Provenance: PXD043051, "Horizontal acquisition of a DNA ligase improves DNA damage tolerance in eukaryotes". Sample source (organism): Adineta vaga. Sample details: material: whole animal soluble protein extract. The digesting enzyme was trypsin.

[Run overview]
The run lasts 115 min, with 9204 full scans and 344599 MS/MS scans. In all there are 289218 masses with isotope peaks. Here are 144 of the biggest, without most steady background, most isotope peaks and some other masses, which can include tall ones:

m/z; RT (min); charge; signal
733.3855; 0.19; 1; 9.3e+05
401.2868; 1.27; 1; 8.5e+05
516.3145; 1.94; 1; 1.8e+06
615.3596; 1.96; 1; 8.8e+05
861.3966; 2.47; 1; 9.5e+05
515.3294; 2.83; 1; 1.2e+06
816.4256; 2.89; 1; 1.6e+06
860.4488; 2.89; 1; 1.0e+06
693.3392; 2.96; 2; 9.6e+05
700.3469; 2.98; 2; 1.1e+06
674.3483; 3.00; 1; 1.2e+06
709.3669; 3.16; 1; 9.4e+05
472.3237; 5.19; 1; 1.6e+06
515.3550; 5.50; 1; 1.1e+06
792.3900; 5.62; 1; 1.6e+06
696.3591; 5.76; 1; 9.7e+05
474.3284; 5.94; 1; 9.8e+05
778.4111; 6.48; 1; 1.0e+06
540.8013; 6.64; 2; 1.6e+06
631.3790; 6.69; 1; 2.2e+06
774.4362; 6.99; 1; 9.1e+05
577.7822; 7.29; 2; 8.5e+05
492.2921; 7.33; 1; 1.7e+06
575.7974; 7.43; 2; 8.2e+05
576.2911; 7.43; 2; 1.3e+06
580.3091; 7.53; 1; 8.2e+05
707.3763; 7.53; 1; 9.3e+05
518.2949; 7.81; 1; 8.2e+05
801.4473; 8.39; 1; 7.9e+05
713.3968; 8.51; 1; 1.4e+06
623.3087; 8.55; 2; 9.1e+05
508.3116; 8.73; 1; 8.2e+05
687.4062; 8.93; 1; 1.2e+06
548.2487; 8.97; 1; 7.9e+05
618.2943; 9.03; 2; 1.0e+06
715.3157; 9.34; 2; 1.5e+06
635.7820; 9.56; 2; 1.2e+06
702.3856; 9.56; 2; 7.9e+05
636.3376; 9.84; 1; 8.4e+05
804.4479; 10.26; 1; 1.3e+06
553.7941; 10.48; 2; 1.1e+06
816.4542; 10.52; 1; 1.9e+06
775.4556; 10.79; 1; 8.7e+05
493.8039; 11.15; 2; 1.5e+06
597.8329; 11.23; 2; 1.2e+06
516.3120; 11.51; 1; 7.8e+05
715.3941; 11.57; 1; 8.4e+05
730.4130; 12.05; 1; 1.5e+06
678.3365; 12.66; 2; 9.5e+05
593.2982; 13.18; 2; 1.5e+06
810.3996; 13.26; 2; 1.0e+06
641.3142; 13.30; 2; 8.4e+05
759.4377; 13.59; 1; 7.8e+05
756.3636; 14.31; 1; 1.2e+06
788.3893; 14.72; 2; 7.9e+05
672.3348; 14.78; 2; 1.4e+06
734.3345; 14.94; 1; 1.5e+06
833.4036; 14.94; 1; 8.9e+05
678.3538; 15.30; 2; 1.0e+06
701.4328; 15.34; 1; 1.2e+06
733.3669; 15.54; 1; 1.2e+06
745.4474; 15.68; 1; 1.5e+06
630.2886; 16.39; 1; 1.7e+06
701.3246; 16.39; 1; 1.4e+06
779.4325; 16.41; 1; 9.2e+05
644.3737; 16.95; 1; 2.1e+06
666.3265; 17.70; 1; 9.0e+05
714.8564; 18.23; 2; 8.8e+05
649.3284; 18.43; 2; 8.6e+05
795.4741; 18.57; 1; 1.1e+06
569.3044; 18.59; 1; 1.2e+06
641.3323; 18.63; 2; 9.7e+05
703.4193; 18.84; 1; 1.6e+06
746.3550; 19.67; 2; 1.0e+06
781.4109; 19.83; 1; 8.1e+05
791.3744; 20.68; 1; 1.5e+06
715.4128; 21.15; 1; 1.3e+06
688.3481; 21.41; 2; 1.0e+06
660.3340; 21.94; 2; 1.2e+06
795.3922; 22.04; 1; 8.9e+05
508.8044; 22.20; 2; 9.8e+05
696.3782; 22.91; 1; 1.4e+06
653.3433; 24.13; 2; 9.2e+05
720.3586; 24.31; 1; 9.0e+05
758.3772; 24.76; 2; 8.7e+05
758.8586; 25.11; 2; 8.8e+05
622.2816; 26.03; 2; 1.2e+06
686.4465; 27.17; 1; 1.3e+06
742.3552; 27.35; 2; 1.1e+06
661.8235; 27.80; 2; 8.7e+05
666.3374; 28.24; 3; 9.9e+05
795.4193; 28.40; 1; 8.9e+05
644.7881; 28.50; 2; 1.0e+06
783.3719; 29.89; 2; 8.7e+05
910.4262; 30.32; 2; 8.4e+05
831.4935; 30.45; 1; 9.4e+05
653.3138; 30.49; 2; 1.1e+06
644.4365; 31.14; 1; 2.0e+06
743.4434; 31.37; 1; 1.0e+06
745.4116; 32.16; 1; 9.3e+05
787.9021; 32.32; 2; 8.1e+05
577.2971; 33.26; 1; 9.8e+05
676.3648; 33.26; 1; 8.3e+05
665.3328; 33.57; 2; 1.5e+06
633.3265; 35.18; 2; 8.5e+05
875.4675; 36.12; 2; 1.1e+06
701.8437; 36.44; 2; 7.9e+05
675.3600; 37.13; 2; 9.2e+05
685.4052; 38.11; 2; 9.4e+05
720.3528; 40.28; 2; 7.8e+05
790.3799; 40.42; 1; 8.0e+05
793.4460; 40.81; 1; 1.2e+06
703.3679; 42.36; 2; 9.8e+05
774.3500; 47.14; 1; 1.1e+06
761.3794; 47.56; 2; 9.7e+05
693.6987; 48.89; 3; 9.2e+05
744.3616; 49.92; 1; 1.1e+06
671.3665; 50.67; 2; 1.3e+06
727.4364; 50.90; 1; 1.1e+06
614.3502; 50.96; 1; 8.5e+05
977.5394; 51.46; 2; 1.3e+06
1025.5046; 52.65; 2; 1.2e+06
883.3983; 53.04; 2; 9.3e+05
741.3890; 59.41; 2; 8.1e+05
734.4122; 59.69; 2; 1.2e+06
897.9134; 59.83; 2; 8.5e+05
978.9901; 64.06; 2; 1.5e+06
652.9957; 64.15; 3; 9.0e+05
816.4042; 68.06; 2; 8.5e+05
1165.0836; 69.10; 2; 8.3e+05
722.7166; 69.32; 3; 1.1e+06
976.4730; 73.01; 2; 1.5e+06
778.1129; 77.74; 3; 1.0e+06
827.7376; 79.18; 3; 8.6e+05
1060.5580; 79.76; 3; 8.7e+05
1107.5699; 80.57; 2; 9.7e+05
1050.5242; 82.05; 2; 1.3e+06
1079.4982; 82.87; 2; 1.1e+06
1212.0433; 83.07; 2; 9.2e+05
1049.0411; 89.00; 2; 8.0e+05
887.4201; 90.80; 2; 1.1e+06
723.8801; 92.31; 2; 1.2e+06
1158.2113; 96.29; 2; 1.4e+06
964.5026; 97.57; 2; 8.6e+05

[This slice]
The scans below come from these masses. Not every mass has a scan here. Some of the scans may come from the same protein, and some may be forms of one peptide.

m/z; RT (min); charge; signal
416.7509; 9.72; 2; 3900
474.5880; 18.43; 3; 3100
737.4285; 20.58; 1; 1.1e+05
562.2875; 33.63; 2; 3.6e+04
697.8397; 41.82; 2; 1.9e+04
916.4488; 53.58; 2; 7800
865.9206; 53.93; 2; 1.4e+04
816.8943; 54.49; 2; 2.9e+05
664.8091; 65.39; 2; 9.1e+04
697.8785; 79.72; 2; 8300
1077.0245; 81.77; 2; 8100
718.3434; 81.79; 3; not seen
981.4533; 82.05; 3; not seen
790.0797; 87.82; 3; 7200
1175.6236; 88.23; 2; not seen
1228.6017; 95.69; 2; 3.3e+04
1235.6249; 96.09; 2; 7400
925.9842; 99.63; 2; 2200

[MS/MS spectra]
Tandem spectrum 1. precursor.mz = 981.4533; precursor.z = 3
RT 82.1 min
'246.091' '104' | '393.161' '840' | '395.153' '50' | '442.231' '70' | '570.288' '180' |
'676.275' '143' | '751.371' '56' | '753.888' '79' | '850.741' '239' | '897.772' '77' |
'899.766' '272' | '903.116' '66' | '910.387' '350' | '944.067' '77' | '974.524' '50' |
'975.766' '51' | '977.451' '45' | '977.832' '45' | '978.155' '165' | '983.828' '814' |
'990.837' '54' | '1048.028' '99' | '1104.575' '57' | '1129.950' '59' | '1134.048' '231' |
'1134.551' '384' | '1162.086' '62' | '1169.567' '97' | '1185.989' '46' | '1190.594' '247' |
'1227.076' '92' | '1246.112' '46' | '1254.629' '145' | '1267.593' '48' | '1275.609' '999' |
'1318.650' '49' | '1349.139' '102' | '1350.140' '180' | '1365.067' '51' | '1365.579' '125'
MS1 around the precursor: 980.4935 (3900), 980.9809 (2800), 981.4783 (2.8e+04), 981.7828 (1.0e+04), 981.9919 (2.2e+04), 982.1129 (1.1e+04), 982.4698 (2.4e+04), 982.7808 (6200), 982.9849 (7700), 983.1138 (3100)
Match: NMFPDAPYFARPGQINAWDNEDFVK
Confidence in the match: 90%
Competing matches: -
Peak assignments: 1275.609 [y22(2+)], 393.161 [b3], 1134.551 [y19(2+) isotope], 899.766 [y23(3+)], 850.741 [y22(3+)], 1134.048 [y19(2+)], 676.275 [b6], 246.091 [b2], 1349.139 [y23(2+)], 1169.567 [y20(2+)], 1227.076 [y21(2+)], 751.371 [y6]

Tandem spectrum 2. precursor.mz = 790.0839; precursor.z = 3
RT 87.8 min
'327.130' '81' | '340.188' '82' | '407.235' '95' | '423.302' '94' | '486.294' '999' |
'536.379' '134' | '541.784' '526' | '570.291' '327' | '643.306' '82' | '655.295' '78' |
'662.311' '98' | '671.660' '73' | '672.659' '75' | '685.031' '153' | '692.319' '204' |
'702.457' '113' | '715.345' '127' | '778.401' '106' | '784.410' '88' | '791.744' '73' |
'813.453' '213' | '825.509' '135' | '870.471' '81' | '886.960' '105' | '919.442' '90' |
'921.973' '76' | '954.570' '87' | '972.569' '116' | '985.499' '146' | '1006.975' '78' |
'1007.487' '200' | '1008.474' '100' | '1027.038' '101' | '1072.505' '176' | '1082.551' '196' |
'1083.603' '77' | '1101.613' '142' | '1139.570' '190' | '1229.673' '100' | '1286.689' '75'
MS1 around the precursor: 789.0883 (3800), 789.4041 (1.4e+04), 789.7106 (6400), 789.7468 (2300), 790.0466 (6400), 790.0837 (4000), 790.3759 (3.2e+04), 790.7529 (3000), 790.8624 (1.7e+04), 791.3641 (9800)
Match: LPVILTTSFEQGPN[+0.9840]GPMVPELK
Confidence in the match: 70%
Competing matches: LPVILTTSFEQGPN[+0.9840]GPMVPEIK (confidence 30%)
The I/L forms fit the peaks equally well.
Peak assignments (best match): 486.294 [y4], 541.784 [y10(2+)], 570.291 [y11(2+)], 813.453 [y7], 1082.551 [y10], 1139.570 [y11], 985.499 [y9], 1101.613 [b10], 825.509 [b8], 536.379 [b5], 972.569 [b9], 1229.673 [b11], 407.235 [y7(2+)], 423.302 [b4], 784.410 [parent-NH3(3+)], 954.570 [b9-H2O], 340.188 [internal PEL], 327.130 [internal GPN[+0.9840]G], 870.471 [y8], 1083.603 [b10-H2O], 1286.689 [b12]

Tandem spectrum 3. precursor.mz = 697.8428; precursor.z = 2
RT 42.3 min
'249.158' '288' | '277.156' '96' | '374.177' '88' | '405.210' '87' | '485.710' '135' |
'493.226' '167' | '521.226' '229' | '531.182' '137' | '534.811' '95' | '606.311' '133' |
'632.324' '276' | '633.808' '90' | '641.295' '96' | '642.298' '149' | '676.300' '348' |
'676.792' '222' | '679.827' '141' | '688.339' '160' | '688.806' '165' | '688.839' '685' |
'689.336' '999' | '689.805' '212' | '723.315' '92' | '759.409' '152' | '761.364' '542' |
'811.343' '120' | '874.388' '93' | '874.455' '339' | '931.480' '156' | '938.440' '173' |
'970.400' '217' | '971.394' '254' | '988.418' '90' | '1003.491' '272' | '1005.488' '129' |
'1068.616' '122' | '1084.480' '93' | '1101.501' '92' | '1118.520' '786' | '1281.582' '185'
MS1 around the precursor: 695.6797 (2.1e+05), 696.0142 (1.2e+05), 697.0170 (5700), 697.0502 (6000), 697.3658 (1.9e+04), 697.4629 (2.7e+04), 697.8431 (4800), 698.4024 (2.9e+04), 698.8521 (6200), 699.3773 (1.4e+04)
Match: IYDEIENEEIK
Confidence in the match: 95%
Competing matches: -
Peak assignments: 689.336 [parent-H2O(2+) isotope], 1118.520 [y9], 688.839 [parent-H2O(2+)], 761.364 [y6], 874.455 [y7], 249.158 [a2], 632.324 [y5], 1003.491 [y8], 521.226 [b4], 1281.582 [y10], 493.226 [a4], 277.156 [b2], 641.295 [y10(2+)], 1101.501 [y9-NH3], 988.418 [b8-H2O]

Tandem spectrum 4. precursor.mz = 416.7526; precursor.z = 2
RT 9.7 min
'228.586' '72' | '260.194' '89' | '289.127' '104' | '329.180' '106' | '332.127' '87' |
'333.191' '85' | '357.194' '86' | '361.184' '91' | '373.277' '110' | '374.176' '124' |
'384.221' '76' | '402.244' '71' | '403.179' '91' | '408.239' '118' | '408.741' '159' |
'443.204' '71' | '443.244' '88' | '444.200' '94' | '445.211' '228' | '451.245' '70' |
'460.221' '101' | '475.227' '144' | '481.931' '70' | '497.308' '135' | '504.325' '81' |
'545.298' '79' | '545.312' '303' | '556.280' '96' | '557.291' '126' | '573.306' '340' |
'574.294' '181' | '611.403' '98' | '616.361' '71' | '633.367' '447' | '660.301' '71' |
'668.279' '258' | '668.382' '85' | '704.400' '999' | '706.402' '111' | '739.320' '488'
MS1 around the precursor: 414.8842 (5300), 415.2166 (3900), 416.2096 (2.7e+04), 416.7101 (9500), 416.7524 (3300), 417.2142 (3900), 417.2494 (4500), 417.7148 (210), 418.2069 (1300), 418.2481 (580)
Match: unknown

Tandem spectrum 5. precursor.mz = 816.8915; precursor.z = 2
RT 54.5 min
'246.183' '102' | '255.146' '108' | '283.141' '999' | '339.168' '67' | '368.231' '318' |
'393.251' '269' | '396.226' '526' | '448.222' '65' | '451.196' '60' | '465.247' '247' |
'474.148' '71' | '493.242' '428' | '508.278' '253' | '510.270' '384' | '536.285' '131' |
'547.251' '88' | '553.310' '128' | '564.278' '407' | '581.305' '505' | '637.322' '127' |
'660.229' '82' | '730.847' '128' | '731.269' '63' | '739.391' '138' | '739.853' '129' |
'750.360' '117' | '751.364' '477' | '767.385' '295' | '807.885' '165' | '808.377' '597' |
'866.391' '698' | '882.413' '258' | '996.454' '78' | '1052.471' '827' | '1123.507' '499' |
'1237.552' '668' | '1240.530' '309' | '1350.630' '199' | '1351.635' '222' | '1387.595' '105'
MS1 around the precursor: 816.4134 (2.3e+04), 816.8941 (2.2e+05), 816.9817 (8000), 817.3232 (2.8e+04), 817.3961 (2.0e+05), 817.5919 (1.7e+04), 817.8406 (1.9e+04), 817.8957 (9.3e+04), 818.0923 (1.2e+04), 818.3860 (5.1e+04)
Match: PGQINAWDNEDFVK
Confidence in the match: 99%
Competing matches: -
Peak assignments: 283.141 [b3], 1052.471 [y8], 866.391 [y7], 1237.552 [y10], 808.377 [parent-NH3(2+)], 396.226 [b4], 581.305 [b6], 1123.507 [y9], 751.364 [y6], 493.242 [b5-NH3], 564.278 [b6-NH3], 510.270 [b5], 368.231 [a4], 1240.530 [b11], 767.385 [b7], 393.251 [y3], 882.413 [b8], 508.278 [y4], 1351.635 [y11 isotope], 1350.630 [y11], 807.885 [parent-H2O(2+)], 739.391 [a7], 739.853 [y12(2+)], 553.310 [a6], 730.847 [y12-H2O(2+)], 637.322 [y5], 750.360 [b7-NH3], 255.146 [a3], 1387.595 [b12], 246.183 [y2], 996.454 [b9], 474.148 [internal DNED]

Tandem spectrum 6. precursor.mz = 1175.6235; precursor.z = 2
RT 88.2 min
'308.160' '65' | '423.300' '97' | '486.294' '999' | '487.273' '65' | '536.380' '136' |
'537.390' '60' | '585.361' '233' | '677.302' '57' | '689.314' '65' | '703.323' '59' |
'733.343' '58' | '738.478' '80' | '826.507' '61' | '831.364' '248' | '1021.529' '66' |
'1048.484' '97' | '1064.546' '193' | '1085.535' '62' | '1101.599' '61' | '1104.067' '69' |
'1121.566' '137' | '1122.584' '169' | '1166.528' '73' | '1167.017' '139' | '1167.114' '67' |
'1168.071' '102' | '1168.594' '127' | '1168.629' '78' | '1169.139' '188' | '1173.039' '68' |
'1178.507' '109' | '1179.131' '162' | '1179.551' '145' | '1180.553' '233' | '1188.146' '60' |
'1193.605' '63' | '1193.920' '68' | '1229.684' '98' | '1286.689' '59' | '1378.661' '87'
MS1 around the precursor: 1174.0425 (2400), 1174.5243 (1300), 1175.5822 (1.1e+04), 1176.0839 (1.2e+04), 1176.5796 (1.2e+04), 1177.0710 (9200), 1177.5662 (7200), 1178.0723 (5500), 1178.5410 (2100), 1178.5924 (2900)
Match: LPVILTTSFEQGPN[-17.0265]GPMVPELK
Confidence in the match: 25%
Competing matches: LPVILTTSFEQGPN[-17.0265]GPMVPEIK (confidence 10%)
The I/L forms fit the peaks equally well.
Peak assignments (best match): 486.294 [y4], 585.361 [y5], 1064.546 [y10], 1121.566 [y11], 536.380 [b5], 1229.684 [b11], 423.300 [b4], 1378.661 [y13], 738.478 [b7], 1167.114 [parent-NH3(2+)], 1101.599 [b10], 1286.689 [b12]

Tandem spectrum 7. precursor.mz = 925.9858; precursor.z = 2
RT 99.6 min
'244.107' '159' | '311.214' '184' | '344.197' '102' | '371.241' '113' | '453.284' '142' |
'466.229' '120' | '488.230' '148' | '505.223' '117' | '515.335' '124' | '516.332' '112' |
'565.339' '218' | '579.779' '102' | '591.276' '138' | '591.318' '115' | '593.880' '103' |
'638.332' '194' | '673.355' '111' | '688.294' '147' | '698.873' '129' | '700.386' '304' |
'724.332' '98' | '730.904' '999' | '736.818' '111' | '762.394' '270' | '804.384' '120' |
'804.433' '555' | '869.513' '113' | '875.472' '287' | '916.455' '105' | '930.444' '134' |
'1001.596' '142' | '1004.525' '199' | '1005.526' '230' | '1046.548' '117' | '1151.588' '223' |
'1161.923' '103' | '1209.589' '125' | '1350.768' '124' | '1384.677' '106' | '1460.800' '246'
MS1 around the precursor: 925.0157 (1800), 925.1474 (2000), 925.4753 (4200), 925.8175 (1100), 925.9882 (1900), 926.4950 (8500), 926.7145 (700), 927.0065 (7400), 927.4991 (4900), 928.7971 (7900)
Match: GWFPVLFELSC[+57.0215]IINR
Confidence in the match: 99%
Competing matches: -
Peak assignments: 730.904 [y12(2+)], 804.433 [y13(2+)], 700.386 [b6], 875.472 [y7], 762.394 [y6], 1460.800 [y12], 1005.526 [y8 isotope], 1151.588 [y9], 1004.525 [y8], 244.107 [b2], 488.230 [b4], 515.335 [y4], 344.197 [internal FPV]

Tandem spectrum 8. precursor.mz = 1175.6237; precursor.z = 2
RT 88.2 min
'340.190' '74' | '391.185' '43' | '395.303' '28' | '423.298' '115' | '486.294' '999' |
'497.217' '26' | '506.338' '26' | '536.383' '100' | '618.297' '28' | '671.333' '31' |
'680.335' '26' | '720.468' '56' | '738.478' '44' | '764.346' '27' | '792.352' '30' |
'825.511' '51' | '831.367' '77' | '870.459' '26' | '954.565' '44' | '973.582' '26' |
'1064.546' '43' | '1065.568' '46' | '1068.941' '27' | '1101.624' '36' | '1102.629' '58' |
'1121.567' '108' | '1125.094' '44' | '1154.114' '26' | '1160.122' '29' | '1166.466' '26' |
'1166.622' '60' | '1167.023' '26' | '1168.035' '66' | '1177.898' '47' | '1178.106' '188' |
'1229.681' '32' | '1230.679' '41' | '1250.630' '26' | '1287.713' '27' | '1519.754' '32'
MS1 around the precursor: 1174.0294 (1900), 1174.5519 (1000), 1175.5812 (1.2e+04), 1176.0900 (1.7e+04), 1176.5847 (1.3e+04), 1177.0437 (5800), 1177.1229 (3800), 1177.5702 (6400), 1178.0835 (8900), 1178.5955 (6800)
Match: LPVILTTSFEQGPN[-17.0265]GPMVPELK
Confidence in the match: 25%
Competing matches: LPVILTTSFEQGPN[-17.0265]GPMVPEIK (confidence 10%)
The I/L forms fit the peaks equally well.
Peak assignments (best match): 486.294 [y4], 423.298 [b4], 1121.567 [y11], 536.383 [b5], 340.190 [internal PEL], 1166.622 [parent-H2O(2+)], 720.468 [b7-H2O], 825.511 [b8], 954.565 [b9-H2O], 738.478 [b7], 1064.546 [y10], 1230.679 [b11 isotope], 1101.624 [b10], 1229.681 [b11], 395.303 [a4]

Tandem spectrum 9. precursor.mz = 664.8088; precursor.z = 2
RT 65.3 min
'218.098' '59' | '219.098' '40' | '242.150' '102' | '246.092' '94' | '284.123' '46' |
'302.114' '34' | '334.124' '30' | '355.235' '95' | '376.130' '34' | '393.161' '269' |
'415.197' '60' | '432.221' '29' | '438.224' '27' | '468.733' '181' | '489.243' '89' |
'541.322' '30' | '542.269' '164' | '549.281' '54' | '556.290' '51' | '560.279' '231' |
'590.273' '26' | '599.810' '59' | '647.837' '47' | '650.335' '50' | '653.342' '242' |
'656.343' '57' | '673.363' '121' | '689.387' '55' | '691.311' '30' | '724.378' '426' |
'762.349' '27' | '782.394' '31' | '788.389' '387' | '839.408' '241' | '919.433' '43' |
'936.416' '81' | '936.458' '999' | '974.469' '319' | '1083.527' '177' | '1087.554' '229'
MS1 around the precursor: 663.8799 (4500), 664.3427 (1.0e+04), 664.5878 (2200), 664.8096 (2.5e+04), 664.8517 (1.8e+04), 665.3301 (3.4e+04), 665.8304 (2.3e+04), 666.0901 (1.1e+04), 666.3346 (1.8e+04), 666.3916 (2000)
Relative to scan 1, the neutral mass is about 1613.74 Da lighter. Recurring here: scan 1's b2 and b3. Moved by the same mass, divided by the ion's charge: that scan's y22(2+) to 468.733 (y8(2+) here), y23(2+) to 542.269 (y9(2+) here).
Match: NMFPDAPYFAR
Confidence in the match: 99%
Competing matches: -
Peak assignments: 936.458 [y8], 724.378 [y6], 393.161 [b3], 653.342 [y5], 839.408 [y7], 468.733 [y8(2+)], 1083.527 [y9], 542.269 [y9(2+)], 246.092 [b2], 218.098 [a2], 556.290 [y4], 284.123 [internal PDA], 919.433 [y8-NH3], 376.130 [b3-NH3], 691.311 [internal PDAPYF]

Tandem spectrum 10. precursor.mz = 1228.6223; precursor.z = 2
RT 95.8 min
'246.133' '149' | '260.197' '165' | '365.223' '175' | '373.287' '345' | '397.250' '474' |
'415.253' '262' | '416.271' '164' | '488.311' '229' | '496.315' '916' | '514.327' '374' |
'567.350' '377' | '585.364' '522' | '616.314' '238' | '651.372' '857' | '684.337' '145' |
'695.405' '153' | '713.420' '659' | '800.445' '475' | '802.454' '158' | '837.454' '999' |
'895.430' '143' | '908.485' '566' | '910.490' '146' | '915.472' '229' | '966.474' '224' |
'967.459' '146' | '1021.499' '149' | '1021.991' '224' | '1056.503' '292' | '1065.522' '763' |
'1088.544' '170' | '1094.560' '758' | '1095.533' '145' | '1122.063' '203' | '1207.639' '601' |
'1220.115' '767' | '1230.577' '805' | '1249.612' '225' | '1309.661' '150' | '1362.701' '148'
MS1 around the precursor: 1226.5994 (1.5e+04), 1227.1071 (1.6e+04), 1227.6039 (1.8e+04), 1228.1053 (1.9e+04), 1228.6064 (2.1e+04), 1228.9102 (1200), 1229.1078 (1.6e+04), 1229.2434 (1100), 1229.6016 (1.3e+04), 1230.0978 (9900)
Match: TLISVAQSDGNYLGEAWYDILK
Confidence in the match: 99%
Competing matches: -
Peak assignments: 837.454 [y6], 496.315 [b5-H2O], 651.372 [y5], 1220.115 [parent-NH3(2+)], 1094.560 [y9], 713.420 [b7], 1207.639 [y10], 908.485 [y7], 585.364 [b6], 800.445 [b8], 397.250 [b4-H2O], 567.350 [b6-H2O], 514.327 [b5], 373.287 [y3], 1056.503 [y19-NH3(2+)], 415.253 [b4], 488.311 [y4], 915.472 [b9], 1249.612 [b12], 260.197 [y2], 695.405 [b7-H2O], 1021.499 [y18(2+)], 1362.701 [b13]

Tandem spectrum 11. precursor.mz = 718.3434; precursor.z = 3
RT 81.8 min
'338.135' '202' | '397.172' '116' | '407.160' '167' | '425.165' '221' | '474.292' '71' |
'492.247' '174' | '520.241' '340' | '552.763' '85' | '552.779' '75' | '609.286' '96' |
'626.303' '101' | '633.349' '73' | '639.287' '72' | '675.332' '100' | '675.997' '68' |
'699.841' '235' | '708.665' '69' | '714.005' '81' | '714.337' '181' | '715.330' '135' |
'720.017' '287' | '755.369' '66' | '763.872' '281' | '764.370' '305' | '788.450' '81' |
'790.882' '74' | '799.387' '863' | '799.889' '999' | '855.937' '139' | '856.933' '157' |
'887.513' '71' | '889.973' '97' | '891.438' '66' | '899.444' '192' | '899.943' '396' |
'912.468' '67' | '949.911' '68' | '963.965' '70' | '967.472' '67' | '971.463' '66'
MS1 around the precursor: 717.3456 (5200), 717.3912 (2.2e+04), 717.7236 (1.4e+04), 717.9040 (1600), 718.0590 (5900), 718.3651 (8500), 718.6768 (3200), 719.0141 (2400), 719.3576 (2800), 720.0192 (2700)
Match: EPETVAQFFHSYQDVLDK
Confidence in the match: 99%
Competing matches: -
Peak assignments: 799.889 [y13(2+) isotope], 799.387 [y13(2+)], 899.943 [y15(2+) isotope], 764.370 [y12(2+) isotope], 763.872 [y12(2+)], 699.841 [y11(2+)], 338.135 [b3-H2O], 899.444 [y15(2+)], 626.303 [y10(2+)], 675.332 [y17(3+)], 609.286 [b6-H2O], 552.763 [y9(2+)], 790.882 [y13-NH3(2+)], 474.292 [y4], 963.965 [y16(2+)], 967.472 [y8]

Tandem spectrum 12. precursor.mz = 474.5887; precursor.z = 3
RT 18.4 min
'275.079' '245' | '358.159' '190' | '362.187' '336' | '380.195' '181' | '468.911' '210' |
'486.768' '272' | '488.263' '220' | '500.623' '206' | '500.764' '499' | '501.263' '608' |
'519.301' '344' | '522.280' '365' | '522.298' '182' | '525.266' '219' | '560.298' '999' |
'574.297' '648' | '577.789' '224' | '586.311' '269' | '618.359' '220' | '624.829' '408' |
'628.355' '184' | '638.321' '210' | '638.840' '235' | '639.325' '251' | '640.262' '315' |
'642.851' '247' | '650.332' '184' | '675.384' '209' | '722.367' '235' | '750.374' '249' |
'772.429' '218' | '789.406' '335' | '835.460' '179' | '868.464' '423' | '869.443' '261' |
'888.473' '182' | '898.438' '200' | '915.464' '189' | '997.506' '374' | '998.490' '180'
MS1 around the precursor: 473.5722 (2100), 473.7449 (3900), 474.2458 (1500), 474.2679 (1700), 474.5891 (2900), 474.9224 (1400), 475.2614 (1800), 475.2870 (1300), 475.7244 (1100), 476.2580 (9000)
Match: HLEHVRPMFQK
Confidence in the match: 99%
Competing matches: -
Peak assignments: 574.297 [b9(2+)], 501.263 [b8(2+) isotope], 500.764 [b8(2+)], 522.280 [internal EHVR], 362.187 [b3-H2O], 789.406 [y6-NH3], 586.311 [y9(2+)], 642.851 [y10(2+)], 577.789 [y9-NH3(2+)], 772.429 [b6], 468.911 [parent-NH3(3+)], 638.321 [b10(2+)], 650.332 [y5], 888.473 [y7-NH3], 380.195 [b3]

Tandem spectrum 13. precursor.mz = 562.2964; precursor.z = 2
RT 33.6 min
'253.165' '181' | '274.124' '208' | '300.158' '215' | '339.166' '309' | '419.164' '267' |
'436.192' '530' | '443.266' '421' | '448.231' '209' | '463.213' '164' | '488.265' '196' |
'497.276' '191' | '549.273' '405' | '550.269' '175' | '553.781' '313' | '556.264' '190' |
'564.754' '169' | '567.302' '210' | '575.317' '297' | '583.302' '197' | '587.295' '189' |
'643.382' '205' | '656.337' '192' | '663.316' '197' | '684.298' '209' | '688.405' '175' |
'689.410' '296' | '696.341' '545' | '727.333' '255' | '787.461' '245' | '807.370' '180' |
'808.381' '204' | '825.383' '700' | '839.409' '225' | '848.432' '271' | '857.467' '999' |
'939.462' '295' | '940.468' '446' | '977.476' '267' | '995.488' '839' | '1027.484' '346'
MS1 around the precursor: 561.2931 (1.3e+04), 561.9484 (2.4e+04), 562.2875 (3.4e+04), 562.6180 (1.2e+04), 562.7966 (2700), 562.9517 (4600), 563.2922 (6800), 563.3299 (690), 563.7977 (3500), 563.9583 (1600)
Match: KGLEFLC[+57.0215]EK
Confidence in the match: 99%
Competing matches: -
Peak assignments: 995.488 [y8], 825.383 [y6], 696.341 [y5], 436.192 [y3], 549.273 [y4], 553.781 [parent-NH3(2+)], 575.317 [b5], 848.432 [b7], 419.164 [y3-NH3], 977.476 [b8], 300.158 [internal GLE], 807.370 [y6-H2O], 688.405 [b6]

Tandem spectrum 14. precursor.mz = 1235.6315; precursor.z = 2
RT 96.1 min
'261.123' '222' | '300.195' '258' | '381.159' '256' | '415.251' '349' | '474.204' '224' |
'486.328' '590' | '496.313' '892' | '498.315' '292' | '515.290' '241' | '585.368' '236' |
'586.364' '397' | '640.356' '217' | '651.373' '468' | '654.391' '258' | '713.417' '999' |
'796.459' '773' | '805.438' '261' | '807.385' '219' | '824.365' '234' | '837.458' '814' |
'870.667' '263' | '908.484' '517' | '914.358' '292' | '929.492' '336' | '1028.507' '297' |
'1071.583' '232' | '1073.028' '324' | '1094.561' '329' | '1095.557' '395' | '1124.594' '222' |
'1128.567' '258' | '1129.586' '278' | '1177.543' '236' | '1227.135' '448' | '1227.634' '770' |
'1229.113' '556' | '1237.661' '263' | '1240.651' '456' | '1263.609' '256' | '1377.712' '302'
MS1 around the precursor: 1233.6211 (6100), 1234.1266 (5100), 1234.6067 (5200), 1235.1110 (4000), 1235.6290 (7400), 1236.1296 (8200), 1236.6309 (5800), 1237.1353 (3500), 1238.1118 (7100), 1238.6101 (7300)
Match: no peptide assigned

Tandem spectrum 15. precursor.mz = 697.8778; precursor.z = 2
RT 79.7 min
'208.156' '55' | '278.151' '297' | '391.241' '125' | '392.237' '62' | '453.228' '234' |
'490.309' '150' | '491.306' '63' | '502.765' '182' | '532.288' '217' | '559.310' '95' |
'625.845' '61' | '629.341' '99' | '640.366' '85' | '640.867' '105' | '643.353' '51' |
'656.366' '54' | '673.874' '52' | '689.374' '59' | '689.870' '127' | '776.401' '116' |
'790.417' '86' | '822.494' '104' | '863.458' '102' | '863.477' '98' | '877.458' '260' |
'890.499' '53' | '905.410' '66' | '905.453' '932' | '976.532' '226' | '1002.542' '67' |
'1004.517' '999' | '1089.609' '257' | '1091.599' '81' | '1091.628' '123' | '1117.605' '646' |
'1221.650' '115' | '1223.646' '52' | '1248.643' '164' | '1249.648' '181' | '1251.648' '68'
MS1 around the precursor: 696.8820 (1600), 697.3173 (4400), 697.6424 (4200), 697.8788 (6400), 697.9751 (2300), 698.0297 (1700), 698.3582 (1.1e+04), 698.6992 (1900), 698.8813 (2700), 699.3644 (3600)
Match: DFLRPFEVIMK
Confidence in the match: 99%
Competing matches: -
Peak assignments: 1004.517 [b8], 905.453 [b7], 1117.605 [b9], 278.151 [y2], 877.458 [a7], 1089.609 [a9], 453.228 [b7(2+)], 976.532 [a8], 532.288 [b4], 502.765 [b8(2+)], 1249.648 [b10 isotope], 1248.643 [b10], 490.309 [y4], 391.241 [y3], 776.401 [b6], 640.867 [y10(2+) isotope], 629.341 [b5], 863.477 [y7], 559.310 [b9(2+)], 640.366 [y10(2+)], 1002.542 [y8-NH3], 689.374 [parent-NH3(2+)]

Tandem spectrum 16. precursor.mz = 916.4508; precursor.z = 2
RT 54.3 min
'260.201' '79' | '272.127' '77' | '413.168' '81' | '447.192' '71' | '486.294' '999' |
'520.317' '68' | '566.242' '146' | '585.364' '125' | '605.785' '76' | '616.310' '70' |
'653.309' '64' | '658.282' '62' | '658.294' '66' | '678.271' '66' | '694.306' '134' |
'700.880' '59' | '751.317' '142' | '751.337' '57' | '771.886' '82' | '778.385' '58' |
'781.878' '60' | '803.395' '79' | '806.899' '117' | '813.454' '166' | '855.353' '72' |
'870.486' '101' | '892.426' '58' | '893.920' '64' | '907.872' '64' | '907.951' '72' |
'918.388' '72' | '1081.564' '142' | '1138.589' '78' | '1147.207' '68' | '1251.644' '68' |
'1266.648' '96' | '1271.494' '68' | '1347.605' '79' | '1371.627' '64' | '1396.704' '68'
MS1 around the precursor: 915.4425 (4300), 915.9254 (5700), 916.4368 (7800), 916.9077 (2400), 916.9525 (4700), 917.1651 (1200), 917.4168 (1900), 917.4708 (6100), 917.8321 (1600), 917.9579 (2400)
Match: TTSFEQGPNGPMVPELK
Confidence in the match: 70%
Competing matches: TTSFEQGPNGPMVPEIK (confidence 30%)
The I/L forms fit the peaks equally well.
Peak assignments (best match): 486.294 [y4], 813.454 [y7], 566.242 [b5], 751.317 [b7], 1081.564 [y10], 694.306 [b6], 585.364 [y5], 806.899 [y15-NH3(2+)], 870.486 [y8], 1266.648 [y12], 771.886 [y14(2+)], 260.201 [y2], 1138.589 [y11], 272.127 [b3-H2O], 907.951 [parent-NH3(2+)]

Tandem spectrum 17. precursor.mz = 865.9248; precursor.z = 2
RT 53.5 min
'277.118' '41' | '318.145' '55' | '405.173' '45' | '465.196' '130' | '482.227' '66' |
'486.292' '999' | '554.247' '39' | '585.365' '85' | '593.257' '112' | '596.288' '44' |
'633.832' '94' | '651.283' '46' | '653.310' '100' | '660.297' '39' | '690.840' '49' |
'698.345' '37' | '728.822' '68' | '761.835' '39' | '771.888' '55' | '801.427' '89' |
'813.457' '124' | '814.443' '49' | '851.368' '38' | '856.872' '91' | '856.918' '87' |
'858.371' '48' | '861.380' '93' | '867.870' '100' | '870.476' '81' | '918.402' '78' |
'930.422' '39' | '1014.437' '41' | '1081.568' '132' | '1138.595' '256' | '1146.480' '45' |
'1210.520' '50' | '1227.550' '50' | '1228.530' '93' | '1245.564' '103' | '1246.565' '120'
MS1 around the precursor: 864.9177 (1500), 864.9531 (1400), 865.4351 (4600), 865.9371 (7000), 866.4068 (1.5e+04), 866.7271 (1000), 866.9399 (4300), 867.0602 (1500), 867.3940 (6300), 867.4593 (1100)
Match: TSFEQGPNGPMVPELK
Confidence in the match: 70%
Competing matches: TSFEQGPNGPMVPEIK (confidence 30%)
The I/L forms fit the peaks equally well.
Peak assignments (best match): 486.292 [y4], 1138.595 [y11], 1081.568 [y10], 465.196 [b4], 813.457 [y7], 1246.565 [b12 isotope], 593.257 [b5], 1245.564 [b12], 633.832 [y12(2+)], 861.380 [b8], 1228.530 [b12-NH3], 856.918 [parent-H2O(2+)], 585.365 [y5], 870.476 [y8], 918.402 [b9], 771.888 [y14(2+)], 318.145 [b3-H2O], 1227.550 [b12-H2O], 1146.480 [b11], 596.288 [internal PNGPMV], 277.118 [internal FE], 698.345 [y13(2+)]

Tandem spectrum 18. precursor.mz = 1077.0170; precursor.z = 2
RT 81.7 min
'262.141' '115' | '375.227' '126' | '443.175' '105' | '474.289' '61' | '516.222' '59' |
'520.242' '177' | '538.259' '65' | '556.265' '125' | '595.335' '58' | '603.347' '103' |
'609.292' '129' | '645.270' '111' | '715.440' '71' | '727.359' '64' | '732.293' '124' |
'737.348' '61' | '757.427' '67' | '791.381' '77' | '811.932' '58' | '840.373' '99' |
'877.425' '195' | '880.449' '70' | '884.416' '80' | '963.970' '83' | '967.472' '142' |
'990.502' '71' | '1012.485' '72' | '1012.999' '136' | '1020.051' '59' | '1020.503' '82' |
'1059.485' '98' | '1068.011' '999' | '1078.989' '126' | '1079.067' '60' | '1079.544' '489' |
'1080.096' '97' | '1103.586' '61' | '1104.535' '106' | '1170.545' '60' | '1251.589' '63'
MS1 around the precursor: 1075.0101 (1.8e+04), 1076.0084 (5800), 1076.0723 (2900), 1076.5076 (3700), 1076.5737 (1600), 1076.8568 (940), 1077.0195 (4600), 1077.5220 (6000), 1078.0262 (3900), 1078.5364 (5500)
Same neutral mass as scan 11, at another charge and at about the same time. The peaks in common include that scan's y4, y8 and y16(2+).
Match: EPETVAQFFHSYQDVLDK
Confidence in the match: 99%
Competing matches: -
Peak assignments: 1068.011 [parent-H2O(2+)], 967.472 [y8], 609.292 [b6-H2O], 375.227 [y3], 556.265 [b5], 262.141 [y2], 1104.535 [y9], 840.373 [b14(2+)], 963.970 [y16(2+)], 884.416 [b8-H2O], 1012.485 [y17(2+)], 880.449 [y7], 538.259 [b5-H2O], 1251.589 [y10], 474.289 [y4], 737.348 [b7-H2O], 516.222 [internal HSYQ]

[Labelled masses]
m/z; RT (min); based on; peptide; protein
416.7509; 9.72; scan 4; unlabelled; -
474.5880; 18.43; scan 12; HLEHVRPMFQK; SEC7 domain-containing protein (A0A815IXW2)
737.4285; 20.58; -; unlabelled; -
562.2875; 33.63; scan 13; KGLEFLC[+57.0215]EK; SEC7 domain-containing protein (A0A815IXW2)
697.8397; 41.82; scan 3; IYDEIENEEIK; SEC7 domain-containing protein (A0A815IXW2)
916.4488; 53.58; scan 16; TTSFEQGPNGPMVPELK (I or L uncertain); Isochorismatase-like domain-containing protein (A0A814PAB9)
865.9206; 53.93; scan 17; TSFEQGPNGPMVPELK (I or L uncertain); Isochorismatase-like domain-containing protein (A0A814PAB9)
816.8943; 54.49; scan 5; PGQINAWDNEDFVK; Isochorismatase-like domain-containing protein (A0A814PAB9)
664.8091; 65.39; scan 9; NMFPDAPYFAR; Isochorismatase-like domain-containing protein (A0A814PAB9)
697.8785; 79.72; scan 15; DFLRPFEVIMK; SEC7 domain-containing protein (A0A815IXW2)
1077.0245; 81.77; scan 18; EPETVAQFFHSYQDVLDK; SEC7 domain-containing protein (A0A815IXW2)
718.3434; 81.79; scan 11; EPETVAQFFHSYQDVLDK; SEC7 domain-containing protein (A0A815IXW2)
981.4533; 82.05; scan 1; NMFPDAPYFARPGQINAWDNEDFVK; Isochorismatase-like domain-containing protein (A0A814PAB9)
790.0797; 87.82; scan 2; LPVILTTSFEQGPN[+0.9840]GPMVPELK (I or L uncertain); Isochorismatase-like domain-containing protein (A0A814PAB9)
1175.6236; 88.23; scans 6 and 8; LPVILTTSFEQGPN[-17.0265]GPMVPELK (only a guess); Isochorismatase-like domain-containing protein (A0A814PAB9), if the peptide is right
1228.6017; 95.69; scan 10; TLISVAQSDGNYLGEAWYDILK; SEC7 domain-containing protein (A0A815IXW2)
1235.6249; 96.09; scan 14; unlabelled; -
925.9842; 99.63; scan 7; GWFPVLFELSC[+57.0215]IINR; a variant or close relative of SEC7 domain-containing protein (A0A815IXW2)

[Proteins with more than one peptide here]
- Scans 1, 2, 5, 9, 16 and 17: 6 peptides of Isochorismatase-like domain-containing protein (EDS130_LOCUS29254, A0A814PAB9, Adineta ricciae). These scans cover residues 52-98 of its 208 residues. Scans 6 and 8 may belong here too.
- Scans 3, 7, 10, 11, 12, 13, 15 and 18: 7 peptides of SEC7 domain-containing protein (XAT740_LOCUS32745, A0A815IXW2, Adineta ricciae) or of its close relatives.